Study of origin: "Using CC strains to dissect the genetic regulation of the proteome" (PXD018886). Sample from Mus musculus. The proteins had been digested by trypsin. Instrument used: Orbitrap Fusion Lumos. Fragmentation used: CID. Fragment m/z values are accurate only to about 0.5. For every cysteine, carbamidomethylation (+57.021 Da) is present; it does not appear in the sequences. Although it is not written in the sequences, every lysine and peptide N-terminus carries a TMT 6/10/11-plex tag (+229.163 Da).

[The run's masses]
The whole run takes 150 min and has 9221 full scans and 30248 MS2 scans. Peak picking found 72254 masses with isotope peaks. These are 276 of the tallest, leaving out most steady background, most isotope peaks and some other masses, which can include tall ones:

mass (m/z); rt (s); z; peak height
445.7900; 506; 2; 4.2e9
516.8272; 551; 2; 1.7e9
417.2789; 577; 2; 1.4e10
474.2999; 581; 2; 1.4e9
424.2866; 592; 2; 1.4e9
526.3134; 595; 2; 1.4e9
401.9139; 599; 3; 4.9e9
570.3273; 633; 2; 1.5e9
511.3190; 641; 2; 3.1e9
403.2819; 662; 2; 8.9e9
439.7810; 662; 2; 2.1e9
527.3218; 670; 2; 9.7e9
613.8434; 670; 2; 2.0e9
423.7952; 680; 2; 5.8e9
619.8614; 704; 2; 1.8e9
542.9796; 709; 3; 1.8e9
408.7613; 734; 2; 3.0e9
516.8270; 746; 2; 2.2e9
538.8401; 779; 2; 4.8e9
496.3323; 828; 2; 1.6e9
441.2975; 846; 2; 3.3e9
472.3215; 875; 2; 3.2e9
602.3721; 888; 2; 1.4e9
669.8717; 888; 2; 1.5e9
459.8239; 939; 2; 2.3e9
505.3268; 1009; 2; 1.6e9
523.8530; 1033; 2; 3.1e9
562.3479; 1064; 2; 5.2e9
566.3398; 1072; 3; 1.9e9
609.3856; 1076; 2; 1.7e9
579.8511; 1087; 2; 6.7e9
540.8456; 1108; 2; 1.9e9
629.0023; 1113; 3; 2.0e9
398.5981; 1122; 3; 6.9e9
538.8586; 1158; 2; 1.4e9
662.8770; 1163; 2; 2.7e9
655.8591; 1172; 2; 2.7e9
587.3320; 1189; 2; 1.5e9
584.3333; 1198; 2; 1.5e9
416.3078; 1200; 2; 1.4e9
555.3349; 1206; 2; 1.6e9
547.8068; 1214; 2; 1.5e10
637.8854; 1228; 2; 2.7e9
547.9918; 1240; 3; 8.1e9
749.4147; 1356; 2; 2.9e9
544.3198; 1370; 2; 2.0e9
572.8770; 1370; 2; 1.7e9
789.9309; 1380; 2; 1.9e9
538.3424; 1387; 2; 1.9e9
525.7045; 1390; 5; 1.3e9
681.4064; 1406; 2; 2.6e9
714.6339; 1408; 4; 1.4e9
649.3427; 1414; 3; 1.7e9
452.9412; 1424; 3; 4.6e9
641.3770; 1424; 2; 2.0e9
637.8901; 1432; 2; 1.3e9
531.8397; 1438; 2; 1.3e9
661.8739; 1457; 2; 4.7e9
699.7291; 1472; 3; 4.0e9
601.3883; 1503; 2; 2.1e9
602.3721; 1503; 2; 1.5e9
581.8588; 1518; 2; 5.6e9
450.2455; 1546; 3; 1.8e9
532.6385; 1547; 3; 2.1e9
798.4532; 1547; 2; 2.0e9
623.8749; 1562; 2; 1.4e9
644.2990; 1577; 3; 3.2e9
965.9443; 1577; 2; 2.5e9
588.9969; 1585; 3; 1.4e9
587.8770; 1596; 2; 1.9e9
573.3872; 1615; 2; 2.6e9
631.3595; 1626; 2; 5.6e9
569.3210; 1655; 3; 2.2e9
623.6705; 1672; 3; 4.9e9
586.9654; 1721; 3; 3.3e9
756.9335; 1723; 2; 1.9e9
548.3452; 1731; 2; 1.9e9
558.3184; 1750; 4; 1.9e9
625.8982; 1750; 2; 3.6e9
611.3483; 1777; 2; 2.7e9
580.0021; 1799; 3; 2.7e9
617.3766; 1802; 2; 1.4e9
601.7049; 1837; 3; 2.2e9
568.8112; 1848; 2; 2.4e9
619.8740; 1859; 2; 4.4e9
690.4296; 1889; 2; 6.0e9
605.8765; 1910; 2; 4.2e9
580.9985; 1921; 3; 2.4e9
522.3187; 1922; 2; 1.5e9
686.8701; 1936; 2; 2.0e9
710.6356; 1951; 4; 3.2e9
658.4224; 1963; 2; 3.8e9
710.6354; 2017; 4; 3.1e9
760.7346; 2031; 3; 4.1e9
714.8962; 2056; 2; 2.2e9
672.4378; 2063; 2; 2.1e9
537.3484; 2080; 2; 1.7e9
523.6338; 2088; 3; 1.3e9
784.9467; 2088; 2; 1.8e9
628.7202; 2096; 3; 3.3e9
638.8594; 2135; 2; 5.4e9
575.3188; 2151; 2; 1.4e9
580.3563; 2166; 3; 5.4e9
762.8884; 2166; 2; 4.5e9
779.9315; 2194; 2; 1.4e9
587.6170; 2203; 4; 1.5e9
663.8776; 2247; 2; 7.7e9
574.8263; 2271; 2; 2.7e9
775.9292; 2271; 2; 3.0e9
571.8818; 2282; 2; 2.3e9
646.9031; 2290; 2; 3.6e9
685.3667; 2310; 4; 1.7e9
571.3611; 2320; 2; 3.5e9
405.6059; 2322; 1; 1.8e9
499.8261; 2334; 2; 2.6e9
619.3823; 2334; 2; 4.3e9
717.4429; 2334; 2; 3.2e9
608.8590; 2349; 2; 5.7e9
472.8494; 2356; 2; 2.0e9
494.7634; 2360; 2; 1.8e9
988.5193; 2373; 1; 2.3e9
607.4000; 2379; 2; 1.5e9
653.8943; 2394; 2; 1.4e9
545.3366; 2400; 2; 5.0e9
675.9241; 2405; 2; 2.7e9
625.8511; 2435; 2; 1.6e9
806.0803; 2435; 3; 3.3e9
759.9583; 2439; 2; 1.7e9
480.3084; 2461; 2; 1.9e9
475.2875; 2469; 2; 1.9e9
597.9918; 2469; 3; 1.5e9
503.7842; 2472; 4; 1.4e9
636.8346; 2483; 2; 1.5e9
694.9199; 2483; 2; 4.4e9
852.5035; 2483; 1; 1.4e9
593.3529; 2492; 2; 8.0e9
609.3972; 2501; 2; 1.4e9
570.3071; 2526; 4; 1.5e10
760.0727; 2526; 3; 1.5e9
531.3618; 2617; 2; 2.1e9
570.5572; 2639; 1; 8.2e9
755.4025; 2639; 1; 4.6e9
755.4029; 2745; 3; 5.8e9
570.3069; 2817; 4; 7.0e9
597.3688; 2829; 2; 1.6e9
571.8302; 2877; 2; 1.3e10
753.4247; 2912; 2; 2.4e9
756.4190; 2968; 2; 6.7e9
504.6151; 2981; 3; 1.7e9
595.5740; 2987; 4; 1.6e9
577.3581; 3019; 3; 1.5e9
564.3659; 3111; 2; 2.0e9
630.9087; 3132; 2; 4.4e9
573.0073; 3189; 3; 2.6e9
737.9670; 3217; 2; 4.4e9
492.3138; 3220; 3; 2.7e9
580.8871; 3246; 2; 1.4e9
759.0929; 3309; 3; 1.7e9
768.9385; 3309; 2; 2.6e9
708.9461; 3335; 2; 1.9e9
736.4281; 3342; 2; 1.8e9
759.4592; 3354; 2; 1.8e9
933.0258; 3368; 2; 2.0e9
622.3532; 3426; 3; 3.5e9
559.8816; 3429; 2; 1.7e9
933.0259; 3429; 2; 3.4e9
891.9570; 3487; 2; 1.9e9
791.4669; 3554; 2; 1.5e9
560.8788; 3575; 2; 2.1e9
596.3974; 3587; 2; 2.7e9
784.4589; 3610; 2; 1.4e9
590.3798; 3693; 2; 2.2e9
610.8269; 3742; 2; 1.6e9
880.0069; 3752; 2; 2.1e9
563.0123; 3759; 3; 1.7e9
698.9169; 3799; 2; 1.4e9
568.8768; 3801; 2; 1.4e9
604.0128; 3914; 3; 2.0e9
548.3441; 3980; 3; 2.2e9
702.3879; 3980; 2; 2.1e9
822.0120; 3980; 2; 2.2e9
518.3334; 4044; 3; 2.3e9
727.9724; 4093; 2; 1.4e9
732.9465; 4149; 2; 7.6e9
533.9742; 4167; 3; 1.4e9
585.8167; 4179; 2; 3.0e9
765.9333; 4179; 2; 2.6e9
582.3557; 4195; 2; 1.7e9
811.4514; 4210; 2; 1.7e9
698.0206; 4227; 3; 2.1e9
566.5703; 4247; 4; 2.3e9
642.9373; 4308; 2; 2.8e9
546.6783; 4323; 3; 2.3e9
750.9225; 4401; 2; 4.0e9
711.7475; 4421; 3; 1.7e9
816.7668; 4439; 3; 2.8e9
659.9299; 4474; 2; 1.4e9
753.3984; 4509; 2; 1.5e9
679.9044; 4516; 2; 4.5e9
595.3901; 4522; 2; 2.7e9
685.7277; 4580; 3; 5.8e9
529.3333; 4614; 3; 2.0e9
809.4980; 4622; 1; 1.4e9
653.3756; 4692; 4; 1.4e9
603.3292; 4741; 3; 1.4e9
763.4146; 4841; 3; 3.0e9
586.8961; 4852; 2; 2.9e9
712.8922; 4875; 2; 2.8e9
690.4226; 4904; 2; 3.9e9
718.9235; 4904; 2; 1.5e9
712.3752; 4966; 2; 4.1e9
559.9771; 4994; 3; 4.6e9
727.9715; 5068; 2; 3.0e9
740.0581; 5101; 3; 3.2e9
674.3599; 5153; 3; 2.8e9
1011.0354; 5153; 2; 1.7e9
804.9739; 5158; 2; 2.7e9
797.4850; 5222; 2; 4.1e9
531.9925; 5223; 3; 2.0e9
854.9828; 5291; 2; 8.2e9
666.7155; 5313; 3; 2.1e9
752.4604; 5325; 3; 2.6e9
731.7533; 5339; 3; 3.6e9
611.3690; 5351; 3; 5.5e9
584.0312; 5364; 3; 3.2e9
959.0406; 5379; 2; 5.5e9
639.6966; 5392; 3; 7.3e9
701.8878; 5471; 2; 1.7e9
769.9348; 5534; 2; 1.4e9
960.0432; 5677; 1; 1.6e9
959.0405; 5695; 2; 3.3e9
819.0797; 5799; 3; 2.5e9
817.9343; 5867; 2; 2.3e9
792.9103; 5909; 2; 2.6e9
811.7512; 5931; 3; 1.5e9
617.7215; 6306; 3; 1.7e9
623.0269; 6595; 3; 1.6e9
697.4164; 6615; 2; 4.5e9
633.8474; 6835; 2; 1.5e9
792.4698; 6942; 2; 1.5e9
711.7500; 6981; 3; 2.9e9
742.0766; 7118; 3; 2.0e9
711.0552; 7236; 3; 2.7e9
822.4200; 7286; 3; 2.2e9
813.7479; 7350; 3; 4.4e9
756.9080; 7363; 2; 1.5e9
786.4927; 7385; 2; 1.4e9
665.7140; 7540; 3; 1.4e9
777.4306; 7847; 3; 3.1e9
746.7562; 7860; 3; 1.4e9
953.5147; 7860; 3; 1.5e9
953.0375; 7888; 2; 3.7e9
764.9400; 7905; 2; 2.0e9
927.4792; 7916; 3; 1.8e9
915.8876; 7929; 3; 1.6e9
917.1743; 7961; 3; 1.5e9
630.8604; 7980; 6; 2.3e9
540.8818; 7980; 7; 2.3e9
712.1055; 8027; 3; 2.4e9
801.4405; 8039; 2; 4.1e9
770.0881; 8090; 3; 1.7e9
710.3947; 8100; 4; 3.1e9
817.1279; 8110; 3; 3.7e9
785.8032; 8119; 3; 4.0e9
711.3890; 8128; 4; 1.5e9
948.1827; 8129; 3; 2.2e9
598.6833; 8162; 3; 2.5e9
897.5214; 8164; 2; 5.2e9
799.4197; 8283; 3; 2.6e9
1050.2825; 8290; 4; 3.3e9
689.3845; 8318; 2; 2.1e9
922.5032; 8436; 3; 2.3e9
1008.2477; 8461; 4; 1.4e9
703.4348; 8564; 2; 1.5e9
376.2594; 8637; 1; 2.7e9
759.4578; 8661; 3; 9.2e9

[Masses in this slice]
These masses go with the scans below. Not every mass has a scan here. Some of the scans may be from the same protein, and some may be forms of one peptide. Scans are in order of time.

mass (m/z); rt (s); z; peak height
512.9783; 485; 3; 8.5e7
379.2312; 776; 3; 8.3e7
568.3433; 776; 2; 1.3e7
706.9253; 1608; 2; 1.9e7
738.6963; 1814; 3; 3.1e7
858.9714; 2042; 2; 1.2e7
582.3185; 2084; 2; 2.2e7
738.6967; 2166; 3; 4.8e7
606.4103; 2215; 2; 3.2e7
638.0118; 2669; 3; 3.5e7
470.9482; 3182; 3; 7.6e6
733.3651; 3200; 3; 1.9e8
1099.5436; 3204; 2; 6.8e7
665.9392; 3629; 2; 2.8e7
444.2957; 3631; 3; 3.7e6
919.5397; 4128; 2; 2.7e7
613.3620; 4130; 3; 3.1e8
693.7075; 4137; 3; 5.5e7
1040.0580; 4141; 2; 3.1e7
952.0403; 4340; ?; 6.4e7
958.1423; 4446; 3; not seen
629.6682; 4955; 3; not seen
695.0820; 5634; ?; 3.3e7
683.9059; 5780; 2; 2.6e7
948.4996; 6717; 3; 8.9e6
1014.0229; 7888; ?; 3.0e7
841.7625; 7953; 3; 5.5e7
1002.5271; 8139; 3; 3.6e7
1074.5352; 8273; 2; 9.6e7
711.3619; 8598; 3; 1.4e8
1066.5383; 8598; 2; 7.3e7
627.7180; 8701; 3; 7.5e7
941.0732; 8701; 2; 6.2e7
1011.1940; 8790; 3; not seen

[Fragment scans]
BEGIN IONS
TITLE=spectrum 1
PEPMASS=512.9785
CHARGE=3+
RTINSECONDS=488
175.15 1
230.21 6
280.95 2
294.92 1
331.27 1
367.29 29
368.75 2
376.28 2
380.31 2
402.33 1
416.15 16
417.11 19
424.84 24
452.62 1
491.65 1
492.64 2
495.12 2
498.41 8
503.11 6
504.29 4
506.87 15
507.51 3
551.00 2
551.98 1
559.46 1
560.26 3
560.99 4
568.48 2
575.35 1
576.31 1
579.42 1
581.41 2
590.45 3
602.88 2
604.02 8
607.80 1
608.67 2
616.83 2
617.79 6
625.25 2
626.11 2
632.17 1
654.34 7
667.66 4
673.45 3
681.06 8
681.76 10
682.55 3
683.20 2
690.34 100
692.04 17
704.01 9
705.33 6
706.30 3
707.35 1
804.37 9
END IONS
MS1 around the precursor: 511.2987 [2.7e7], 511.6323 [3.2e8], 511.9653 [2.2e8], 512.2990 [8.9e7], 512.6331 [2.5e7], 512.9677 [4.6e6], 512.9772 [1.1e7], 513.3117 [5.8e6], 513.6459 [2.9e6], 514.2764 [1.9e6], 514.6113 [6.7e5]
Suggested sequence: TATADDKK
Confidence in the match: moderate, 80%
Other contenders: none of these - very low, 20%
Identified fragments: 367.29 is y2++; 424.84 is y3++; 804.37 is b6; 604.02 is y7++; 503.11 is b3; 376.28 is y1; 581.41 is b7++

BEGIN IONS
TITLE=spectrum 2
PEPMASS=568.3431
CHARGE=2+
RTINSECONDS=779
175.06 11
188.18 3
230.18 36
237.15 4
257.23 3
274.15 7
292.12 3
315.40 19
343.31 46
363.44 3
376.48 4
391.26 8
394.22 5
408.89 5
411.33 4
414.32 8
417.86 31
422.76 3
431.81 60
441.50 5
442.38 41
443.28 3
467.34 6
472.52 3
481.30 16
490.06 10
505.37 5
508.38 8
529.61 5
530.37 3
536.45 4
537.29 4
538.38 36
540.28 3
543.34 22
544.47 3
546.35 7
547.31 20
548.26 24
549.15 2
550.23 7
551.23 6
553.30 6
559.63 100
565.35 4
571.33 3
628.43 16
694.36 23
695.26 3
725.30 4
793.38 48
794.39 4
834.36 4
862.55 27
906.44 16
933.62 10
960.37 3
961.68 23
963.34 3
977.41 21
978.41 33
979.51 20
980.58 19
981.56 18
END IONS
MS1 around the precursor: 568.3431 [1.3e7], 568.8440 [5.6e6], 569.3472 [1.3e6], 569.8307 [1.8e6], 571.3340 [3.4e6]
Suggested sequence: LVEGPHVR
Confidence in the match: very high, 99%
Other contenders: none
Protein: Malonyl-CoA decarboxylase, mitochondrial (Mlycd, Q99J39)
Identified fragments: 559.63 is parent-H2O++; 431.81 is b6++; 793.38 is y7; 343.31 is b1; 442.38 is b2; 862.55 is b6; 548.26 is y5-NH3; 961.68 is b7; 694.36 is y6; 543.34 is a3; 547.31 is y5-H2O; 315.40 is a1; 628.43 is b4; 481.30 is b7++; 175.06 is y1; 933.62 is a7; 508.38 is y4; 414.32 is a2; 274.15 is y2; 394.22 is y3-NH3; 794.39 is y7 M+1; 411.33 is y3; 565.35 is y5; 695.26 is y6 M+1; 571.33 is b3; 257.23 is y2-NH3; 443.28 is b2 M+1; 549.15 is y5-NH3 M+1

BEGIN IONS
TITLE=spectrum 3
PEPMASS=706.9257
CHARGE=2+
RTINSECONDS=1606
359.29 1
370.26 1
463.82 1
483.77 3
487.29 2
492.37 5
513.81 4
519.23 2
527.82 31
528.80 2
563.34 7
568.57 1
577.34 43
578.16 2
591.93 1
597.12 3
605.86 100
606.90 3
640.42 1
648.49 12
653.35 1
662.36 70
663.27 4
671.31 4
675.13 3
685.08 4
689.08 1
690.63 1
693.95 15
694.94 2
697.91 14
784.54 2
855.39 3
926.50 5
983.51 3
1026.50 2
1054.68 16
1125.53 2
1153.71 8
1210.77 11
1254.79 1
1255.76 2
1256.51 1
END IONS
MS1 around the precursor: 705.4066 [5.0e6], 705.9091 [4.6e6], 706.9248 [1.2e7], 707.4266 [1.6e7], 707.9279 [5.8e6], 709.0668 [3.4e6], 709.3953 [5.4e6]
Suggested sequence: TRPTVAAGAVGLA
Confidence in the match: very high, 99%
Other contenders: none
Protein: Medium-chain specific acyl-CoA dehydrogenase, mitochondrial (Acadm, P45952)
Identified fragments: 605.86 is b11++; 662.36 is b12++; 577.34 is b10++; 527.82 is b9++; 1054.68 is b9; 697.91 is parent-H2O++; 1210.77 is b11; 1153.71 is b10; 492.37 is b8++; 855.39 is b6; 983.51 is b8

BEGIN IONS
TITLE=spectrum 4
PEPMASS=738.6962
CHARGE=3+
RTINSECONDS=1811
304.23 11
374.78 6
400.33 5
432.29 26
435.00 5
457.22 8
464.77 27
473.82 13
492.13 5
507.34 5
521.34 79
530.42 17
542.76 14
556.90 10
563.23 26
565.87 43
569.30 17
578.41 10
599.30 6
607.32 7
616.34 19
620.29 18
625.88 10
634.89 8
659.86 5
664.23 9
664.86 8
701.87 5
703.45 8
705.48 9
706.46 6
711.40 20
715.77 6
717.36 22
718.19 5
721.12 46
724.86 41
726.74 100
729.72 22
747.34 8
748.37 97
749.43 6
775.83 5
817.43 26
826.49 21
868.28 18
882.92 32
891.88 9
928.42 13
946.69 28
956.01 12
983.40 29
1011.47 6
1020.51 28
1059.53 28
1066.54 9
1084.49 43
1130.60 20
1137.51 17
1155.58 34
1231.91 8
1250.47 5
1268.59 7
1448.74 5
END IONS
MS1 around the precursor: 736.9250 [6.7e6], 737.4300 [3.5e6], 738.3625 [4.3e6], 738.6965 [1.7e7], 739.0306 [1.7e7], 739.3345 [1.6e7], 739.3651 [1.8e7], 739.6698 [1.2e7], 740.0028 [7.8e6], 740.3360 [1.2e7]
Suggested sequence: AVGYQPTLATDM(ox)GTMQER
Confidence in the match: very high, 99%
Other contenders: none
Protein: ATP synthase F(1) complex catalytic subunit beta, mitochondrial (Atp5f1b, P56480)
Identified fragments: 748.37 is b5; 721.12 is y6; 1084.49 is y9; 565.87 is b9++; 724.86 is y13-H2O++; 1155.58 is y10; 882.92 is b15-H2O++; 983.40 is y8; 1020.51 is b17++; 1059.53 is b8; 817.43 is b14-H2O++ or a6; 432.29 is y3; 563.23 is y4; 826.49 is b14++; 1130.60 is b9; 616.34 is b10++; 868.28 is y7; 620.29 is b4; 530.42 is b8++; 569.30 is y10-H2O++; 542.76 is y9++; 928.42 is b7-H2O; 473.82 is b7++; 956.01 is b16++; 304.23 is y2; 625.88 is y11-H2O++; 578.41 is y10++; 556.90 is b9-H2O++; 664.23 is y5; 891.88 is b15++; 664.86 is b11-H2O++; 634.89 is y11++; 457.22 is b3; 747.34 is b12++; 607.32 is b10-H2O++; 1268.59 is y11; 1011.47 is b17-H2O++; 749.43 is b5 M+1; 775.83 is b13++; 492.13 is y8++; 1250.47 is y11-H2O; 435.00 is y7++; 1448.74 is y13-H2O; 400.33 is b2

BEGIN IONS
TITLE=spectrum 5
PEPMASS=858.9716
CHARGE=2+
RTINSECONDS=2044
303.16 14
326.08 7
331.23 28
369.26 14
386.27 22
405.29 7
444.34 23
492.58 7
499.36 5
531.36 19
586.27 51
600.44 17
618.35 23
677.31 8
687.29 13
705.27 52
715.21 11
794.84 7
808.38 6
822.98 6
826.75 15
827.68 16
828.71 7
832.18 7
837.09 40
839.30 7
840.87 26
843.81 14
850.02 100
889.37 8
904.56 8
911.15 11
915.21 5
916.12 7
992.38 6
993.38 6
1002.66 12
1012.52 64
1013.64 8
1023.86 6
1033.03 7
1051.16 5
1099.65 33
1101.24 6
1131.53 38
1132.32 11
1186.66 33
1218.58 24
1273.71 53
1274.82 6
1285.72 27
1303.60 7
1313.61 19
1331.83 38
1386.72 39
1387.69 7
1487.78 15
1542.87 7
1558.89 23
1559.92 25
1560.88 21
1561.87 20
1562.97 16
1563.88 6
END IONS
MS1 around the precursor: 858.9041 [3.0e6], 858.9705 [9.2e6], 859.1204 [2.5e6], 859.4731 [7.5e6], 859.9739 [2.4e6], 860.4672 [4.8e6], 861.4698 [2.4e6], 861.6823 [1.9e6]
Suggested sequence: TISSSPSIESLPGGR
Confidence in the match: very high, 99%
Other contenders: none
Protein: TBC1 domain family member 5 (Tbc1d5, Q80XQ2)
Identified fragments: 850.02 is parent-H2O++; 1012.52 is y10; 1273.71 is y13; 705.27 is b5; 586.27 is y6; 1386.72 is y14; 1131.53 is b9; 1331.83 is b11; 1099.65 is y11; 1186.66 is y12; 331.23 is b1; 1218.58 is b10; 618.35 is b4; 444.34 is b2; 386.27 is y4; 531.36 is b3; 600.44 is b4-H2O; 369.26 is y4-NH3; 303.16 is a1; 687.29 is b5-H2O; 1002.66 is b8; 889.37 is b7; 1013.64 is y10 M+1; 677.31 is a5; 1542.87 is b14; 1387.69 is y14 M+1; 1274.82 is y13 M+1; 499.36 is y5

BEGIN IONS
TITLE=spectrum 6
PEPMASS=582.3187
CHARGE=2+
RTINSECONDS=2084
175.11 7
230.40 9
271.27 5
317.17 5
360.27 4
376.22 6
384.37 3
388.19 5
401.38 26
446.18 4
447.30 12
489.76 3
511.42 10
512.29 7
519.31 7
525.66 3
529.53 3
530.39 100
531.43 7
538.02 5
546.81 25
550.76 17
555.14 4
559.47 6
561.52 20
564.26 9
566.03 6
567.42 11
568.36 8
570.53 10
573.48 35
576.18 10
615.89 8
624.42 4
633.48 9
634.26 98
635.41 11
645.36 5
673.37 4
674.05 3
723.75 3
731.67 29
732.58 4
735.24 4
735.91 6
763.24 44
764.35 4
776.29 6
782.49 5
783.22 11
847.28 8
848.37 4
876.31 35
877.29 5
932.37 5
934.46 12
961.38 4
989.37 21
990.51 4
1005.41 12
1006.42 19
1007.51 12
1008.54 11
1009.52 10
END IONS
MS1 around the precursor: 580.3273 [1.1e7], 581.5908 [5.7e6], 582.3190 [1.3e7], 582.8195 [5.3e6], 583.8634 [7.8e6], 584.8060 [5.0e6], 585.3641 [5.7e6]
Suggested sequence: SAMDELLR
Confidence in the match: very high, 99%
Other contenders: none
Protein: Malonyl-CoA decarboxylase, mitochondrial (Mlycd, Q99J39)
Identified fragments: 530.39 is y4; 634.26 is b4; 763.24 is b5; 876.31 is b6; 573.48 is parent-H2O++; 401.38 is y3; 989.37 is b7; 635.41 is b4 M+1; 847.28 is y7; 175.11 is y1; 519.31 is b3; 531.43 is y4 M+1; 776.29 is y6; 388.19 is b2; 317.17 is b1; 877.29 is b6 M+1; 645.36 is y5; 735.24 is a5; 764.35 is b5 M+1; 990.51 is b7 M+1; 360.27 is a2

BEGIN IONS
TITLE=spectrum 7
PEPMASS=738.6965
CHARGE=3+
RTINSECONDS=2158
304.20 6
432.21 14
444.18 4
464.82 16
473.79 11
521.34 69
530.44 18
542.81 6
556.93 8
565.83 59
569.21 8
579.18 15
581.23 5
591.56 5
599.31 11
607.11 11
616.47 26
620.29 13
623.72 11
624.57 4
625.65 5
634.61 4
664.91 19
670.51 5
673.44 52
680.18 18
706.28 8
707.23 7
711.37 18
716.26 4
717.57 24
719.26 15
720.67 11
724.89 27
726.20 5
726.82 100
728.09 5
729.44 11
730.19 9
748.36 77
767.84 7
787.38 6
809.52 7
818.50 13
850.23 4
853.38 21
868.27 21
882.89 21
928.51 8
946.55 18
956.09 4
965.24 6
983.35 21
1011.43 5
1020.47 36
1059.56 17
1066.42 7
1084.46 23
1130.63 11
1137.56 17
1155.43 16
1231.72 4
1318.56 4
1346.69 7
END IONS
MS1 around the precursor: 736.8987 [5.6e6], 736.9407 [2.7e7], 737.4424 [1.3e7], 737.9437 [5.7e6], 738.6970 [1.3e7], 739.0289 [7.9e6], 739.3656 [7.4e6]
Same precursor as scan 4, but 6 min later. A modification may sit on another residue here, which would move the fragments between the two sites. Shared peaks include that scan's y2, y3, y7, y8, y9, y9++, y10 and y11++.
Suggested sequence: AVGYQPTLATDMGTM(ox)QER
Confidence in the match: very high, 99%
Other contenders: none
Protein: ATP synthase F(1) complex catalytic subunit beta, mitochondrial (Atp5f1b, P56480)
Identified fragments: 748.36 is b5; 565.83 is b9++; 1020.47 is b17++; 724.89 is y13-H2O++; 616.47 is b10++; 1084.46 is y9; 868.27 is y7; 983.35 is y8; 882.89 is b15-H2O++; 664.91 is b11-H2O++; 530.44 is b8++; 680.18 is y5; 946.55 is b7; 1059.56 is b8; 1155.43 is y10; 579.18 is y4; 719.26 is y6-H2O; 432.21 is y3; 620.29 is b4; 818.50 is b14++; 473.79 is b7++; 1130.63 is b9; 556.93 is b9-H2O++; 928.51 is b7-H2O; 569.21 is y10-H2O++; 1346.69 is b11; 809.52 is b14-H2O++; 1066.42 is y9-H2O; 767.84 is b13++; 542.81 is y9++; 965.24 is y8-H2O; 304.20 is y2; 1011.43 is b17-H2O++; 956.09 is b16++; 634.61 is y11++; 850.23 is y7-H2O; 1231.72 is b10

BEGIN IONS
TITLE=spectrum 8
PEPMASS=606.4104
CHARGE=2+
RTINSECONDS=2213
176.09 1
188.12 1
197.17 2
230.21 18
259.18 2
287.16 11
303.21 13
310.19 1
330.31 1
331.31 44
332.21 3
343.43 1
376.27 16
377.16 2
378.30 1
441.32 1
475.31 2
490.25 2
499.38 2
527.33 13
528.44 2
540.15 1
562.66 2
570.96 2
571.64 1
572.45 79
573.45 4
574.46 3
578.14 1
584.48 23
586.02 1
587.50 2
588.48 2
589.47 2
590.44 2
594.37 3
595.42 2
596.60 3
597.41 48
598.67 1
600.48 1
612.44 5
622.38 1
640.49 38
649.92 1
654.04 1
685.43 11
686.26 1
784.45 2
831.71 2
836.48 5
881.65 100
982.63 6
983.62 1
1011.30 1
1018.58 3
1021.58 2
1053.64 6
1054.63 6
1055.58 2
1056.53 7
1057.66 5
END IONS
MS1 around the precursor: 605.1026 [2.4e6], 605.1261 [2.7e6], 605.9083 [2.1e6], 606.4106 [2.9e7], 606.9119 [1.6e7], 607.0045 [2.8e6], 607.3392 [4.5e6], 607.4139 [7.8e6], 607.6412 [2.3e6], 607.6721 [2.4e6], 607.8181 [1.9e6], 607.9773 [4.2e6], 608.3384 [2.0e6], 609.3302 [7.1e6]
Suggested sequence: TPVIPVK
Confidence in the match: very high, 99%
Other contenders: none
Protein: Protein MTSS 1 (Mtss1, Q8R1S4)
Identified fragments: 881.65 is y6; 572.45 is y3; 597.41 is parent-H2O++; 331.31 is b1; 640.49 is b4; 376.27 is y1; 527.33 is b3; 303.21 is a1; 685.43 is y4; 836.48 is b6; 612.44 is a4; 573.45 is y3 M+1; 784.45 is y5; 475.31 is y2; 499.38 is a3; 528.44 is b3 M+1; 377.16 is y1 M+1; 686.26 is y4 M+1

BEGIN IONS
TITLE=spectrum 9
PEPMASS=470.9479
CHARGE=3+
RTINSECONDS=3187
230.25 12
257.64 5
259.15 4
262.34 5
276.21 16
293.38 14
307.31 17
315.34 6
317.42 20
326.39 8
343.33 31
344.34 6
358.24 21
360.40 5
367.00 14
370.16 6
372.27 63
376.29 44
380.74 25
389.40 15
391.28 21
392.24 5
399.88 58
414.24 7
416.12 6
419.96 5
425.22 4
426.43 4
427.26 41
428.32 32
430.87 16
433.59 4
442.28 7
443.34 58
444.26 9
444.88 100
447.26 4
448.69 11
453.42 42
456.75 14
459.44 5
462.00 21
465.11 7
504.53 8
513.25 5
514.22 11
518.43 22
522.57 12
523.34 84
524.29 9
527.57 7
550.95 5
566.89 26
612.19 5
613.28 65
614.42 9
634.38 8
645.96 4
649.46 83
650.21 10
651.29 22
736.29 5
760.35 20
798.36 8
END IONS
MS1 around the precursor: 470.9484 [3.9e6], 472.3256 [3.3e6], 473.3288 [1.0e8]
Suggested sequence: HFVFQFK
Confidence in the match: very high, 99%
Other contenders: none
Protein: H-2 class II histocompatibility antigen, A-S beta chain (H2-Ab1, P06345)
Identified fragments: 444.88 is b5++; 523.34 is y2; 613.28 is b3; 399.88 is y4++; 376.29 is y1; 380.74 is b4++; 518.43 is b6++; 651.29 is y3; 358.24 is y1-H2O; 760.35 is b4; 307.31 is b3++; 514.22 is b2; 614.42 is b3 M+1; 524.29 is y2 M+1; 798.36 is y4; 257.64 is b2++

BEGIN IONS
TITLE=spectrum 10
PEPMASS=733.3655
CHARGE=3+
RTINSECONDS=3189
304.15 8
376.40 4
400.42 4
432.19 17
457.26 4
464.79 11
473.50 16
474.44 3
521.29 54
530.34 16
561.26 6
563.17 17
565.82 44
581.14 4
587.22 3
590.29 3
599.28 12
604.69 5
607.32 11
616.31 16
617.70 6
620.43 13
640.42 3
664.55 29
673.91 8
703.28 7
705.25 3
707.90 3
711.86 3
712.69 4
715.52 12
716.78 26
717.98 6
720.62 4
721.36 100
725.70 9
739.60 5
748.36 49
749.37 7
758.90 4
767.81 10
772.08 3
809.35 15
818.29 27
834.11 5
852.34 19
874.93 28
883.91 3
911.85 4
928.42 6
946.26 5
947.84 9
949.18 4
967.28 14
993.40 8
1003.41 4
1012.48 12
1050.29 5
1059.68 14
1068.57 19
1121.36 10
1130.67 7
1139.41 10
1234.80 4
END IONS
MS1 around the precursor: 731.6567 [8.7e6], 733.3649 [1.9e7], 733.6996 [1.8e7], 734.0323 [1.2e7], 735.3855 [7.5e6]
Relative to scan 4, the neutral mass is about 15.99 Da lighter. The peaks in common include that scan's b9, b9++, b10++, y2, y3, y4, y5 and y6. Shifted by that mass, divided by the ion's charge: that scan's b12++ to 739.60, b13++ to 767.81, b14++ to 818.29, b15++ to 883.91, b16++ to 947.84.
Suggested sequence: AVGYQPTLATDMGTMQER
Confidence in the match: very high, 99%
Other contenders: none
Protein: ATP synthase F(1) complex catalytic subunit beta, mitochondrial (Atp5f1b, P56480)
Identified fragments: 721.36 is y6; 748.36 is b5; 565.82 is b9++; 664.55 is y5; 874.93 is b15-H2O++; 818.29 is b14++; 852.34 is y7; 1068.57 is y9; 432.19 is y3; 563.17 is y4; 530.34 is b8++; 616.31 is b10++; 809.35 is b14-H2O++; 967.28 is y8; 1059.68 is b8; 620.43 is b4; 1012.48 is b17++; 607.32 is b10-H2O++; 767.81 is b13++; 1139.41 is y10; 947.84 is b16++; 725.70 is y13++; 304.15 is y2; 673.91 is b11++; 1130.67 is b9; 749.37 is b5 M+1; 703.28 is y6-H2O; 928.42 is b7-H2O; 739.60 is b12++; 457.26 is b3; 400.42 is b2; 758.90 is b13-H2O++; 883.91 is b15++

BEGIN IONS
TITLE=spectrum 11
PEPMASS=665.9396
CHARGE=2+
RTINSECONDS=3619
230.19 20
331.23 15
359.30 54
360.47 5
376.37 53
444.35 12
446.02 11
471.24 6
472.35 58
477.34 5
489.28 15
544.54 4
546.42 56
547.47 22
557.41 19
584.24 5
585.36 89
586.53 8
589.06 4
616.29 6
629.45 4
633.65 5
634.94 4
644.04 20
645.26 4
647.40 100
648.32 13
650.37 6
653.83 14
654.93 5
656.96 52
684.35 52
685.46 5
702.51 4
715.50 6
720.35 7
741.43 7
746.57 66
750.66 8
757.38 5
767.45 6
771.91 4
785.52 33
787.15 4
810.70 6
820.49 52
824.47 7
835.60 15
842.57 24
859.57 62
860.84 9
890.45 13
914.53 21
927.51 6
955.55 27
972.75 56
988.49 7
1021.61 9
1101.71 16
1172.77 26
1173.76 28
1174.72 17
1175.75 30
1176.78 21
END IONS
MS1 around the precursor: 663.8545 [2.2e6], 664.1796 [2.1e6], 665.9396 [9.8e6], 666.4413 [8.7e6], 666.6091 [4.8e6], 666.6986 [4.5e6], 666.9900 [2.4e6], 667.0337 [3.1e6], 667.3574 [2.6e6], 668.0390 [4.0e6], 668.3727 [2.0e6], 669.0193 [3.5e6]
Suggested sequence: EILVTGIK
Confidence in the match: very high, 99%
Other contenders: none
Protein: ATP synthase F(1) complex catalytic subunit beta, mitochondrial (Atp5f1b, P56480)
Identified fragments: 647.40 is y4; 585.36 is b3; 746.57 is y5; 859.57 is y6; 472.35 is b2; 972.75 is y7; 546.42 is y3; 359.30 is b1; 376.37 is y1; 656.96 is parent-H2O++; 684.35 is b4; 785.52 is b5; 955.55 is b7; 842.57 is b6; 547.47 is y3 M+1; 557.41 is a3; 331.23 is a1; 489.28 is y2; 648.32 is y4 M+1; 444.35 is a2; 586.53 is b3 M+1; 824.47 is b6-H2O; 767.45 is b5-H2O; 471.24 is y2-H2O; 360.47 is b1 M+1; 685.46 is b4 M+1; 629.45 is y4-H2O

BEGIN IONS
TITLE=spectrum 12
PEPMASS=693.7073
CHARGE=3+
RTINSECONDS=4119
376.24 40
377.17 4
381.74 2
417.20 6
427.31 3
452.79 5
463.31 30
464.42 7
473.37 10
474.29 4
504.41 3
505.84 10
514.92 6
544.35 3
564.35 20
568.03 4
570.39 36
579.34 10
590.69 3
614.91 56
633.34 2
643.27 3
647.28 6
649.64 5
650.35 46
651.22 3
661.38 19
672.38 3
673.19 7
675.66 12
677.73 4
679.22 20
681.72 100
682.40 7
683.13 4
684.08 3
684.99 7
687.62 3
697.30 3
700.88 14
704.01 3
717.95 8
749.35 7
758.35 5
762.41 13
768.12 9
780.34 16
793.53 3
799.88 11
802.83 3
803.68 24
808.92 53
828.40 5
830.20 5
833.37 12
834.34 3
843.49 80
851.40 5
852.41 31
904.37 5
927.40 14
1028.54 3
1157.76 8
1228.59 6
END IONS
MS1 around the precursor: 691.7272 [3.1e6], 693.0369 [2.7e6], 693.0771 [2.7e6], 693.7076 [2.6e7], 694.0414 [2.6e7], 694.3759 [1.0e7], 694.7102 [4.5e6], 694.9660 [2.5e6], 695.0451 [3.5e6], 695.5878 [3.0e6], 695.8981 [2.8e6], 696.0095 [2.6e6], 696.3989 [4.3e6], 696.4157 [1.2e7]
Suggested sequence: PQLEMVTEAATDTSK
Confidence in the match: very high, 99%
Other contenders: none
Protein: Lon protease homolog, mitochondrial (Lonp1, Q8CGK3)
Identified fragments: 843.49 is b14-H2O++; 614.91 is b9++; 808.92 is b13++; 650.35 is b10++; 376.24 is y1; 570.39 is b8-H2O++; 852.41 is b14++; 463.31 is y2; 679.22 is y4; 564.35 is y3; 661.38 is y4-H2O; 780.34 is y5; 927.40 is b6; 700.88 is b11++; 762.41 is y5-H2O; 833.37 is y6-H2O; 799.88 is b13-H2O++; 505.84 is b7-H2O++; 579.34 is b8++; 464.42 is y2 M+1; 749.35 is b12-H2O++; 1228.59 is b9; 514.92 is b7++; 828.40 is b5; 851.40 is y6; 758.35 is b12++; 377.17 is y1 M+1; 834.34 is y6-H2O M+1; 427.31 is a2; 697.30 is b4; 1028.54 is b7

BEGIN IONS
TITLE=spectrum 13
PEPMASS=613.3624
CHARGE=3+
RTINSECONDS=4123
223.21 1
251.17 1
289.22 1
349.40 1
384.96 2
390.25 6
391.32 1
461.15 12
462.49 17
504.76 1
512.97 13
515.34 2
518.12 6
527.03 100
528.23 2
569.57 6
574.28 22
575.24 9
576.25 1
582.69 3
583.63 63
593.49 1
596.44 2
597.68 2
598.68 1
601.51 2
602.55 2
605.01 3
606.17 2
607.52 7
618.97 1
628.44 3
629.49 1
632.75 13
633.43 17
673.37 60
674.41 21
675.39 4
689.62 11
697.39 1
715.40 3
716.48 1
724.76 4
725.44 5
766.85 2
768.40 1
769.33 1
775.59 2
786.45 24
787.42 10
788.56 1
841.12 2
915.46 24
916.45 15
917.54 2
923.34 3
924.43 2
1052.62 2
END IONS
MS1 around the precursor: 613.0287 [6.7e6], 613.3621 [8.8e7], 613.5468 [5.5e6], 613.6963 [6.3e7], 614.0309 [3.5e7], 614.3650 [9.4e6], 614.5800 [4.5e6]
Suggested sequence: ATLLSAEHIVIATGGR
Confidence in the match: very high, 99%
Other contenders: none
Protein: Thioredoxin reductase 2, mitochondrial (Txnrd2, Q9JLT4)
Identified fragments: 527.03 is y10++ or b8++; 583.63 is b9++; 673.37 is y7; 786.45 is y8 or b6; 915.46 is b7; 574.28 is y6; 674.41 is y7 M+1; 462.49 is y9++; 916.45 is b7 M+1; 632.75 is b10++; 461.15 is y5; 689.62 is b11++; 575.24 is y6 M+1; 607.52 is parent-H2O+++; 390.25 is y4; 724.76 is b12++; 715.40 is b5; 628.44 is b4; 775.59 is b13++; 716.48 is b5 M+1; 629.49 is b4 M+1; 391.32 is y4 M+1

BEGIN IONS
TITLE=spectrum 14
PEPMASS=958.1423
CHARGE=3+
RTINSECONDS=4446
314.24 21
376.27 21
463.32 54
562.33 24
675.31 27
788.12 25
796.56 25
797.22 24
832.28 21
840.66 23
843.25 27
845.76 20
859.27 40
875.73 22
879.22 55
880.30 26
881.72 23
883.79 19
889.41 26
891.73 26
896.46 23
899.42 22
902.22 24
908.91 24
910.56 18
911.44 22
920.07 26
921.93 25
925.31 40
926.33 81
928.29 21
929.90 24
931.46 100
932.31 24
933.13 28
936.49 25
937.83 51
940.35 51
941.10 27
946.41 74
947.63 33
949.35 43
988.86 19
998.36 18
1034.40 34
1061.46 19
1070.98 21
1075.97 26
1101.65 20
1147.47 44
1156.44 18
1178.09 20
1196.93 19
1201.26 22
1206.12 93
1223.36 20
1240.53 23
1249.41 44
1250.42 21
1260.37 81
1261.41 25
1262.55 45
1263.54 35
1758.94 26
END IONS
Suggested sequence: QASSEM(ox)PGCTGGTTPDDFILVSK
Confidence in the match: very high, 99%
Other contenders: none
Protein: TBC1 domain family member 5 (Tbc1d5, Q80XQ2)
Identified fragments: 879.22 is b6; 463.32 is y2; 1262.55 is y9; 1249.41 is b22++; 949.35 is y16++; 1263.54 is y9 M+1; 675.31 is y4; 880.30 is b6 M+1; 562.33 is y3; 840.66 is y14++; 1070.98 is y18++; 376.27 is y1; 1156.44 is b20++

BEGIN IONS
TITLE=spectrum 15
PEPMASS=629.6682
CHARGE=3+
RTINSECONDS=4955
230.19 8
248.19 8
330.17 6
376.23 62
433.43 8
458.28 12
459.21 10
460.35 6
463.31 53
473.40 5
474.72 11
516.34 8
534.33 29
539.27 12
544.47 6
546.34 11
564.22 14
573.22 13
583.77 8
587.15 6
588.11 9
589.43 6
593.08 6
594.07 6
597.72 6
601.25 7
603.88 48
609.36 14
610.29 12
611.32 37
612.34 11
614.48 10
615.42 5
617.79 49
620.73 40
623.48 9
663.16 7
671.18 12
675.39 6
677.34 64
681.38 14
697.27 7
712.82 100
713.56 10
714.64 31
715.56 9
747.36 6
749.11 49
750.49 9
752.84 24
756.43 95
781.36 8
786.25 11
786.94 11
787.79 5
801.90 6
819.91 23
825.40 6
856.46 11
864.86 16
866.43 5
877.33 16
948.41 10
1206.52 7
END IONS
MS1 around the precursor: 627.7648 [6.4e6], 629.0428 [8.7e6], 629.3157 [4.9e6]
Suggested sequence: TNDFGLAEEFASK
Confidence in the match: very high, 99%
Other contenders: none
Protein: Protein TANC1 (Tanc1, Q0VGY8)
Identified fragments: 712.82 is b11++; 756.43 is b12++; 677.34 is b10++; 376.23 is y1; 463.31 is y2; 603.88 is b9++; 534.33 is y3; 877.33 is b6; 681.38 is y4; 539.27 is b8++; 474.72 is b7++; 948.41 is b7; 516.34 is y3-H2O; 1206.52 is b9

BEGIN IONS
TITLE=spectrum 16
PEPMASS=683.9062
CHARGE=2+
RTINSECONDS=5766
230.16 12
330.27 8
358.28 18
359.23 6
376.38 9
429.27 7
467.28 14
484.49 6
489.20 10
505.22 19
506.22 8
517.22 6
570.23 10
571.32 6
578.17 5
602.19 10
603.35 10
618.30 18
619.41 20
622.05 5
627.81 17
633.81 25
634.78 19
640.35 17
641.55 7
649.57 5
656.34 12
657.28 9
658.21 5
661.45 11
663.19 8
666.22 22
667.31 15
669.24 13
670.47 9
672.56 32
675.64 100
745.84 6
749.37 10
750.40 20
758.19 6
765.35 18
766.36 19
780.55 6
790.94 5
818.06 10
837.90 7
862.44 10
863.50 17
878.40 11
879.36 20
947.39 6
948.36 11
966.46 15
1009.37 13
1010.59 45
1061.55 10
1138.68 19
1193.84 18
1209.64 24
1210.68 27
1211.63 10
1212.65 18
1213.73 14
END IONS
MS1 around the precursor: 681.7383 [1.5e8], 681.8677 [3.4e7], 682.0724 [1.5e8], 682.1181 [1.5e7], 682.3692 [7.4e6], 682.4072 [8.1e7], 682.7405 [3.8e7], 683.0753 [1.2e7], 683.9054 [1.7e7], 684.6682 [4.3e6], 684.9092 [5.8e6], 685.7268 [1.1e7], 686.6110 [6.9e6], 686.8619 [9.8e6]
Suggested sequence: QFLFLSINR
Confidence in the match: very high, 99%
Other contenders: none
Protein: Alpha-1,3/1,6-mannosyltransferase ALG2 (Alg2, Q9DBE8)
Identified fragments: 675.64 is parent-NH3++; 505.22 is b2; 618.30 is b3; 358.28 is b1; 765.35 is b4; 1009.37 is y8; 878.40 is b5; 1061.55 is b7-NH3; 602.19 is y5; 749.37 is y6; 489.20 is y4; 862.44 is y7; 330.27 is a1; 506.22 is b2 M+1; 359.23 is b1 M+1; 947.39 is b6-H2O

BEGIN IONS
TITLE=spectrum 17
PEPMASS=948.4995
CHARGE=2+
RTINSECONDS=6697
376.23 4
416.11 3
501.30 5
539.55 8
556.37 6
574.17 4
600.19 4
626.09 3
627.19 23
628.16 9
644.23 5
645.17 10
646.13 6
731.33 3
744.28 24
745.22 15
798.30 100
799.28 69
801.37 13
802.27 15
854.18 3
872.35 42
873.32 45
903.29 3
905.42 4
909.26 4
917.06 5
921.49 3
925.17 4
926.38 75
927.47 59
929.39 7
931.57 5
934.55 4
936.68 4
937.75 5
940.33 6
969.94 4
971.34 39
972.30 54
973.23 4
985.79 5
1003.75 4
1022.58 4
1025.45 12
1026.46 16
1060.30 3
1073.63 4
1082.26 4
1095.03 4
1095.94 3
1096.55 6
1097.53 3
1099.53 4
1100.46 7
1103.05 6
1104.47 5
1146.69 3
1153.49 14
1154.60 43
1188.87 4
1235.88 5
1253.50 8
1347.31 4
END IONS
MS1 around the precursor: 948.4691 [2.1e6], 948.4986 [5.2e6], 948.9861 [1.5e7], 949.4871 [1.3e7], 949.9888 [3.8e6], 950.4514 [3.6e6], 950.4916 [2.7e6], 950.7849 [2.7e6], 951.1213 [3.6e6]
Suggested sequence: unassigned

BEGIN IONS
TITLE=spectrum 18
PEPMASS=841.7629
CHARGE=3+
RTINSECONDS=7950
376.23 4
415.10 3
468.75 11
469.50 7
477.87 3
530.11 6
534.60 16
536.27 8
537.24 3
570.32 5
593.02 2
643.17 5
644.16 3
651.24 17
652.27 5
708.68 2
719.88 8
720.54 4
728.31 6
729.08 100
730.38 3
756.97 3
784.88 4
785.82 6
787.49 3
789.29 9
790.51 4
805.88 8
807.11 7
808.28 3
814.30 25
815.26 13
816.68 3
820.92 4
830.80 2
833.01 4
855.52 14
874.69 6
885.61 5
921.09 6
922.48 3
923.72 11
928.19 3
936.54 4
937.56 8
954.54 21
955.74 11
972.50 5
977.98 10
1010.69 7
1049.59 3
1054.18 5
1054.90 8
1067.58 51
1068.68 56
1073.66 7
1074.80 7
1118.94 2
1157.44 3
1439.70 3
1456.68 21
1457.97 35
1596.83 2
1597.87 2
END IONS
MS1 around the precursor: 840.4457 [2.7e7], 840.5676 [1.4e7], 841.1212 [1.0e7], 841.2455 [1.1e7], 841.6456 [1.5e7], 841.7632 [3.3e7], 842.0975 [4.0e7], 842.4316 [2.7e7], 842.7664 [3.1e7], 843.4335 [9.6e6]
Suggested sequence: LSYLTFIPSDDDIYDCK
Confidence in the match: very high, 99%
Other contenders: none
Protein: H-2 class II histocompatibility antigen, A-B alpha chain (H2-Aa, P14434) (or a close relative)
Identified fragments: 729.08 is y10++; 1067.58 is b7; 814.30 is y4; 954.54 is b6; 1456.68 is y10; 651.24 is y3; 534.60 is b7++; 855.52 is b13++; 815.26 is y4 M+1; 955.74 is b6 M+1; 536.27 is y2; 652.27 is y3 M+1; 936.54 is b6-H2O; 376.23 is y1; 1157.44 is y7; 1049.59 is b7-H2O; 537.24 is y2 M+1; 1596.83 is b12; 1597.87 is b12 M+1

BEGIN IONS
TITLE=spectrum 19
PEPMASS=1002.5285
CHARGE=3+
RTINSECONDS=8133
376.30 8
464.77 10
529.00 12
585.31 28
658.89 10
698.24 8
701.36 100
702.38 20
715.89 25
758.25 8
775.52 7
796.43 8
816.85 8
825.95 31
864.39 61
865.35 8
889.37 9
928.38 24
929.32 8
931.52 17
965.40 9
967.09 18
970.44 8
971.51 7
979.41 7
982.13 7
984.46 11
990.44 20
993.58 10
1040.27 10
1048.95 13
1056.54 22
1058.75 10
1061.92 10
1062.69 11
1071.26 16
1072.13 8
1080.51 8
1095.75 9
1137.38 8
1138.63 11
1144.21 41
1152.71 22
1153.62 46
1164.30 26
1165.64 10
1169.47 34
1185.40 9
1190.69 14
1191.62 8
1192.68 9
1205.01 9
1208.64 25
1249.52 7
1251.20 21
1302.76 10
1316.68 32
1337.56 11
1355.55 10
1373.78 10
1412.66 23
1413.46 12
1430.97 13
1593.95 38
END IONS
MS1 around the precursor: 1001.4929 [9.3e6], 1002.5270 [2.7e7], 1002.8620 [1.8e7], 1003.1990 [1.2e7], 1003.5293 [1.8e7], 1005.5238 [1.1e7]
Suggested sequence: QLATDAVQIFGGYGFNTEYPVEK
Confidence in the match: very high, 99%
Other contenders: none
Protein: Medium-chain specific acyl-CoA dehydrogenase, mitochondrial (Acadm, P45952)
Identified fragments: 701.36 is y4; 864.39 is y5; 1144.21 is b19-H2O++; 1593.95 is b13; 1169.47 is b9; 1316.68 is b10; 825.95 is b14++; 715.89 is b12++; 1208.64 is y8; 928.38 is b7; 1412.66 is y10; 1056.54 is b8; 1251.20 is b21++; 702.38 is y4 M+1; 1413.46 is y10 M+1; 1337.56 is y9-H2O; 1062.69 is b18-H2O++; 1355.55 is y9; 993.58 is y6; 1373.78 is b11; 1192.68 is b20-H2O++; 758.25 is b5; 929.32 is b7 M+1; 376.30 is y1; 865.35 is y5 M+1

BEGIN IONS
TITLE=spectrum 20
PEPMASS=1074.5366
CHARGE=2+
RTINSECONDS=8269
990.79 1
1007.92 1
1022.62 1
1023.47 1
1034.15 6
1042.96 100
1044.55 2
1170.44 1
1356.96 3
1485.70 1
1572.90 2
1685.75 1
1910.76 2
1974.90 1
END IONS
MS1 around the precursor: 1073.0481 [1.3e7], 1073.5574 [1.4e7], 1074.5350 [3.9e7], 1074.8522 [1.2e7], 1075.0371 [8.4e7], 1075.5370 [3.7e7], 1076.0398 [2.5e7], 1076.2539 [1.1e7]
Suggested sequence: SM(ox)LSEWFSSGFLNLER
Confidence in the match: low, 60%
Other contenders: none of these - low, 40%
Protein: Malonyl-CoA decarboxylase, mitochondrial (Mlycd, Q99J39), if the peptide is right
Identified fragments: none made

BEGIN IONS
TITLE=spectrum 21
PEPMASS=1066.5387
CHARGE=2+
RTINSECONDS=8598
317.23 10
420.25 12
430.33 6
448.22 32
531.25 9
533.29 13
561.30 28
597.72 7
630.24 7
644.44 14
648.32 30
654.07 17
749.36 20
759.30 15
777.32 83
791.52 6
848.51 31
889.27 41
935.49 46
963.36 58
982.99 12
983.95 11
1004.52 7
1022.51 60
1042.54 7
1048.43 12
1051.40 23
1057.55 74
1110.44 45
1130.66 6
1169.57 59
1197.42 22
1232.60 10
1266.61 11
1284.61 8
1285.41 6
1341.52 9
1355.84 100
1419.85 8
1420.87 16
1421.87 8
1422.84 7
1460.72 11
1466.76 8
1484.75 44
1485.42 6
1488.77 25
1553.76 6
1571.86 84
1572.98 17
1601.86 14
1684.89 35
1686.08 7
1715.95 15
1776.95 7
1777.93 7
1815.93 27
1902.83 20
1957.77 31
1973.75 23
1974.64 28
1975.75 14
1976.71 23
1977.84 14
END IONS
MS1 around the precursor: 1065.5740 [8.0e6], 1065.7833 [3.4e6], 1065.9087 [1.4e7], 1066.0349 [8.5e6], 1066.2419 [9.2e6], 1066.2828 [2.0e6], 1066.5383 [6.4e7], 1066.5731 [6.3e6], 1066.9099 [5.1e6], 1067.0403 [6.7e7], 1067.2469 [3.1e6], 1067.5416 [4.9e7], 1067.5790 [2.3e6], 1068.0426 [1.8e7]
Suggested sequence: SMLSEWFSSGFLNLER
Confidence in the match: very high, 99%
Other contenders: none
Protein: Malonyl-CoA decarboxylase, mitochondrial (Mlycd, Q99J39)
Identified fragments: 1355.84 is y11; 1571.86 is y13; 777.32 is b5; 1057.55 is parent-H2O++; 1022.51 is y9; 1169.57 is y10; 963.36 is b6; 935.49 is y8; 1110.44 is b7; 1484.75 is y12; 1684.89 is y14; 448.22 is b2; 1957.77 is b15; 848.51 is y7; 648.32 is b4; 561.30 is b3; 1815.93 is y15; 1488.77 is b11; 1197.42 is b8; 749.36 is a5; 1572.98 is y13 M+1; 759.30 is b5-H2O; 1715.95 is b13; 644.44 is y5; 1601.86 is b12; 533.29 is a3; 420.25 is a2; 1460.72 is a11; 1266.61 is b9-H2O; 317.23 is b1; 1341.52 is b10; 531.25 is y4; 1284.61 is b9; 1466.76 is y12-H2O; 1686.08 is y14 M+1; 1004.52 is y9-H2O; 630.24 is b4-H2O; 1553.76 is y13-H2O; 430.33 is b2-H2O; 791.52 is y6

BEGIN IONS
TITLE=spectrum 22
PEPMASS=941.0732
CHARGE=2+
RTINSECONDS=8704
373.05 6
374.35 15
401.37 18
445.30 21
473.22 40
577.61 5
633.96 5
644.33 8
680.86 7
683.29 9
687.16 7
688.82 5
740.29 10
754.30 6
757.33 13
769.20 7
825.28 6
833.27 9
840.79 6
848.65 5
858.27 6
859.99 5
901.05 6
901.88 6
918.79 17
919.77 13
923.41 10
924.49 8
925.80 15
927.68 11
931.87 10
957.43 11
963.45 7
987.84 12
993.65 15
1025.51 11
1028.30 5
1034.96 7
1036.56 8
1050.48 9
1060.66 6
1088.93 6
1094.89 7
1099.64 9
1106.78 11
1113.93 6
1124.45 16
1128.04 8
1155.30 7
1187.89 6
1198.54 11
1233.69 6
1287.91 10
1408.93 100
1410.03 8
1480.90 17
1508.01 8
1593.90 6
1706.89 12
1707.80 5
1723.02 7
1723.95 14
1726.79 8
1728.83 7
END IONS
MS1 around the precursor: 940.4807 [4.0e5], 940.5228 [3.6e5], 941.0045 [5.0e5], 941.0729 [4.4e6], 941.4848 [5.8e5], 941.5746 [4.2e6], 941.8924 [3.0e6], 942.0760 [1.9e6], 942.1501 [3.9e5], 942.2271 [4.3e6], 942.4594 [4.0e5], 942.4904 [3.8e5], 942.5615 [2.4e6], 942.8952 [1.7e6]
Suggested sequence: GSVPLGLATVLQDLLR
Confidence in the match: very high, 99%
Other contenders: none
Protein: Charged multivesicular body protein 7 (Chmp7, Q8R1T1)
Identified fragments: 1408.93 is y13; 473.22 is b3; 445.30 is a3; 401.37 is y3; 1480.90 is b13; 1124.45 is b10; 374.35 is b2; 757.33 is y6; 1706.89 is b15; 957.43 is y8; 1198.54 is y11; 1025.51 is b9; 740.29 is b6; 931.87 is parent-H2O++; 683.29 is b5; 1508.01 is y14; 1410.03 is y13 M+1; 644.33 is y5; 1593.90 is b14; 754.30 is y14++; 1707.80 is b15 M+1

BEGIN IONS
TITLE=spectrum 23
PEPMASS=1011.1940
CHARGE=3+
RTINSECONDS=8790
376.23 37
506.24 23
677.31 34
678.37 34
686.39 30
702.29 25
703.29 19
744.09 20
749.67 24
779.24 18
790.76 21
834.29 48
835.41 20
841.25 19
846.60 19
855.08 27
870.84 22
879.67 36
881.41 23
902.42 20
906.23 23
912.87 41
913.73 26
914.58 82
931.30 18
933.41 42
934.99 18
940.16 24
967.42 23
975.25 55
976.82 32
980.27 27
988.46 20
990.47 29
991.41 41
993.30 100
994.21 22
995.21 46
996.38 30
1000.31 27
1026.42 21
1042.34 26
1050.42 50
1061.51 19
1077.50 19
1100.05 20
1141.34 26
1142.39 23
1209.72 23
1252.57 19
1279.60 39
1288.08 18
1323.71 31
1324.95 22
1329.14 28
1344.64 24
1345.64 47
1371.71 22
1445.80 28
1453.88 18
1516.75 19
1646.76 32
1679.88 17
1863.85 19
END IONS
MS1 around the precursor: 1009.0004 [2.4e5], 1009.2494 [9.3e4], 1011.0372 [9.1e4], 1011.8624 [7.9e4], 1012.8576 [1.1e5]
Suggested sequence: EVLMVEVENVAHEDFQVTEEVK
Confidence in the match: very high, 99%
Other contenders: none
Protein: Lon protease homolog, mitochondrial (Lonp1, Q8CGK3)
Identified fragments: 1050.42 is b16++; 834.29 is y5; 933.41 is y6; 912.87 is b14++; 1279.60 is b20++; 376.23 is y1; 976.82 is b15-H2O++; 1323.71 is y9; 686.39 is b10++; 855.08 is b13++; 702.29 is b4; 1371.71 is b10; 790.76 is b12++; 902.42 is a6; 1100.05 is b17++; 835.41 is y5 M+1; 1061.51 is y7; 1288.08 is y20++

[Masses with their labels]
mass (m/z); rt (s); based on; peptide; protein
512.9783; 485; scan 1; TATADDKK (uncertain); -
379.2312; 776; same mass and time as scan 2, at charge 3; LVEGPHVR; Mlycd
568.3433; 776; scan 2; LVEGPHVR; Mlycd
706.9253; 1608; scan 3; TRPTVAAGAVGLA; Acadm
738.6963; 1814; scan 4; AVGYQPTLATDM(ox)GTMQER; Atp5f1b
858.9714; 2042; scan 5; TISSSPSIESLPGGR; Tbc1d5
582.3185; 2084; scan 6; SAMDELLR; Mlycd
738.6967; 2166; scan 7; AVGYQPTLATDMGTM(ox)QER; Atp5f1b
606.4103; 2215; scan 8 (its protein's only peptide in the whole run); TPVIPVK; Mtss1 (rests on one peptide)
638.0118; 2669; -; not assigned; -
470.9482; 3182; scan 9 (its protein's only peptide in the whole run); HFVFQFK; H2-Ab1 (rests on one peptide)
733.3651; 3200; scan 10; AVGYQPTLATDMGTMQER; Atp5f1b
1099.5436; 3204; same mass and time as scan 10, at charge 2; AVGYQPTLATDMGTMQER; Atp5f1b
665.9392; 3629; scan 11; EILVTGIK; Atp5f1b
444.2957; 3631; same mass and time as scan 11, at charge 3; EILVTGIK; Atp5f1b
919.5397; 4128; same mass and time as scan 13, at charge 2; ATLLSAEHIVIATGGR; Txnrd2
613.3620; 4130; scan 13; ATLLSAEHIVIATGGR; Txnrd2
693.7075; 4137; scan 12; PQLEMVTEAATDTSK; Lonp1
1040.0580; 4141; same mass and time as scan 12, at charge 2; PQLEMVTEAATDTSK; Lonp1
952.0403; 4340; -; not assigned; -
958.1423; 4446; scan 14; QASSEM(ox)PGCTGGTTPDDFILVSK; Tbc1d5
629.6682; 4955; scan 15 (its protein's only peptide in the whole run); TNDFGLAEEFASK; Tanc1 (rests on one peptide)
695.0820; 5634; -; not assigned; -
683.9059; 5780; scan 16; QFLFLSINR; Alg2
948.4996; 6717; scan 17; not assigned; -
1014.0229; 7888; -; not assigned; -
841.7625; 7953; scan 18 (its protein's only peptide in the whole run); LSYLTFIPSDDDIYDCK; H2-Aa (or a close relative) (rests on one peptide)
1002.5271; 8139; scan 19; QLATDAVQIFGGYGFNTEYPVEK; Acadm
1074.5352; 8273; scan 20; SM(ox)LSEWFSSGFLNLER (uncertain); Mlycd, if the peptide is right
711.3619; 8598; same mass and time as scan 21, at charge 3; SMLSEWFSSGFLNLER; Mlycd
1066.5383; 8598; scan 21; SMLSEWFSSGFLNLER; Mlycd
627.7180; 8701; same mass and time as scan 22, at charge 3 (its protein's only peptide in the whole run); GSVPLGLATVLQDLLR; Chmp7 (rests on one peptide)
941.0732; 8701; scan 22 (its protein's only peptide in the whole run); GSVPLGLATVLQDLLR; Chmp7 (rests on one peptide)
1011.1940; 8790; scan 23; EVLMVEVENVAHEDFQVTEEVK; Lonp1

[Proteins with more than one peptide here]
- Scans 2, 6 and 21: 3 peptides of Malonyl-CoA decarboxylase, mitochondrial (Mlycd, Q99J39). These scans cover residues 37-44, 168-175 and 183-198 of its 492 residues. Scan 20 may belong here too.
- Scans 3 and 19: 2 peptides of Medium-chain specific acyl-CoA dehydrogenase, mitochondrial (Acadm, P45952). These scans cover residues 280-292 and 367-389 of its 421 residues.
- Scans 4, 7, 10 and 11: 2 peptides of ATP synthase F(1) complex catalytic subunit beta, mitochondrial (Atp5f1b, P56480). These scans cover residues 181-188 and 328-345 of its 529 residues.
- Scans 5 and 14: 2 peptides of TBC1 domain family member 5 (Tbc1d5, Q80XQ2). These scans cover residues 559-573 and 716-738 of its 815 residues.
- Scans 12 and 23: 2 peptides of Lon protease homolog, mitochondrial (Lonp1, Q8CGK3). These scans cover residues 243-279 of its 949 residues.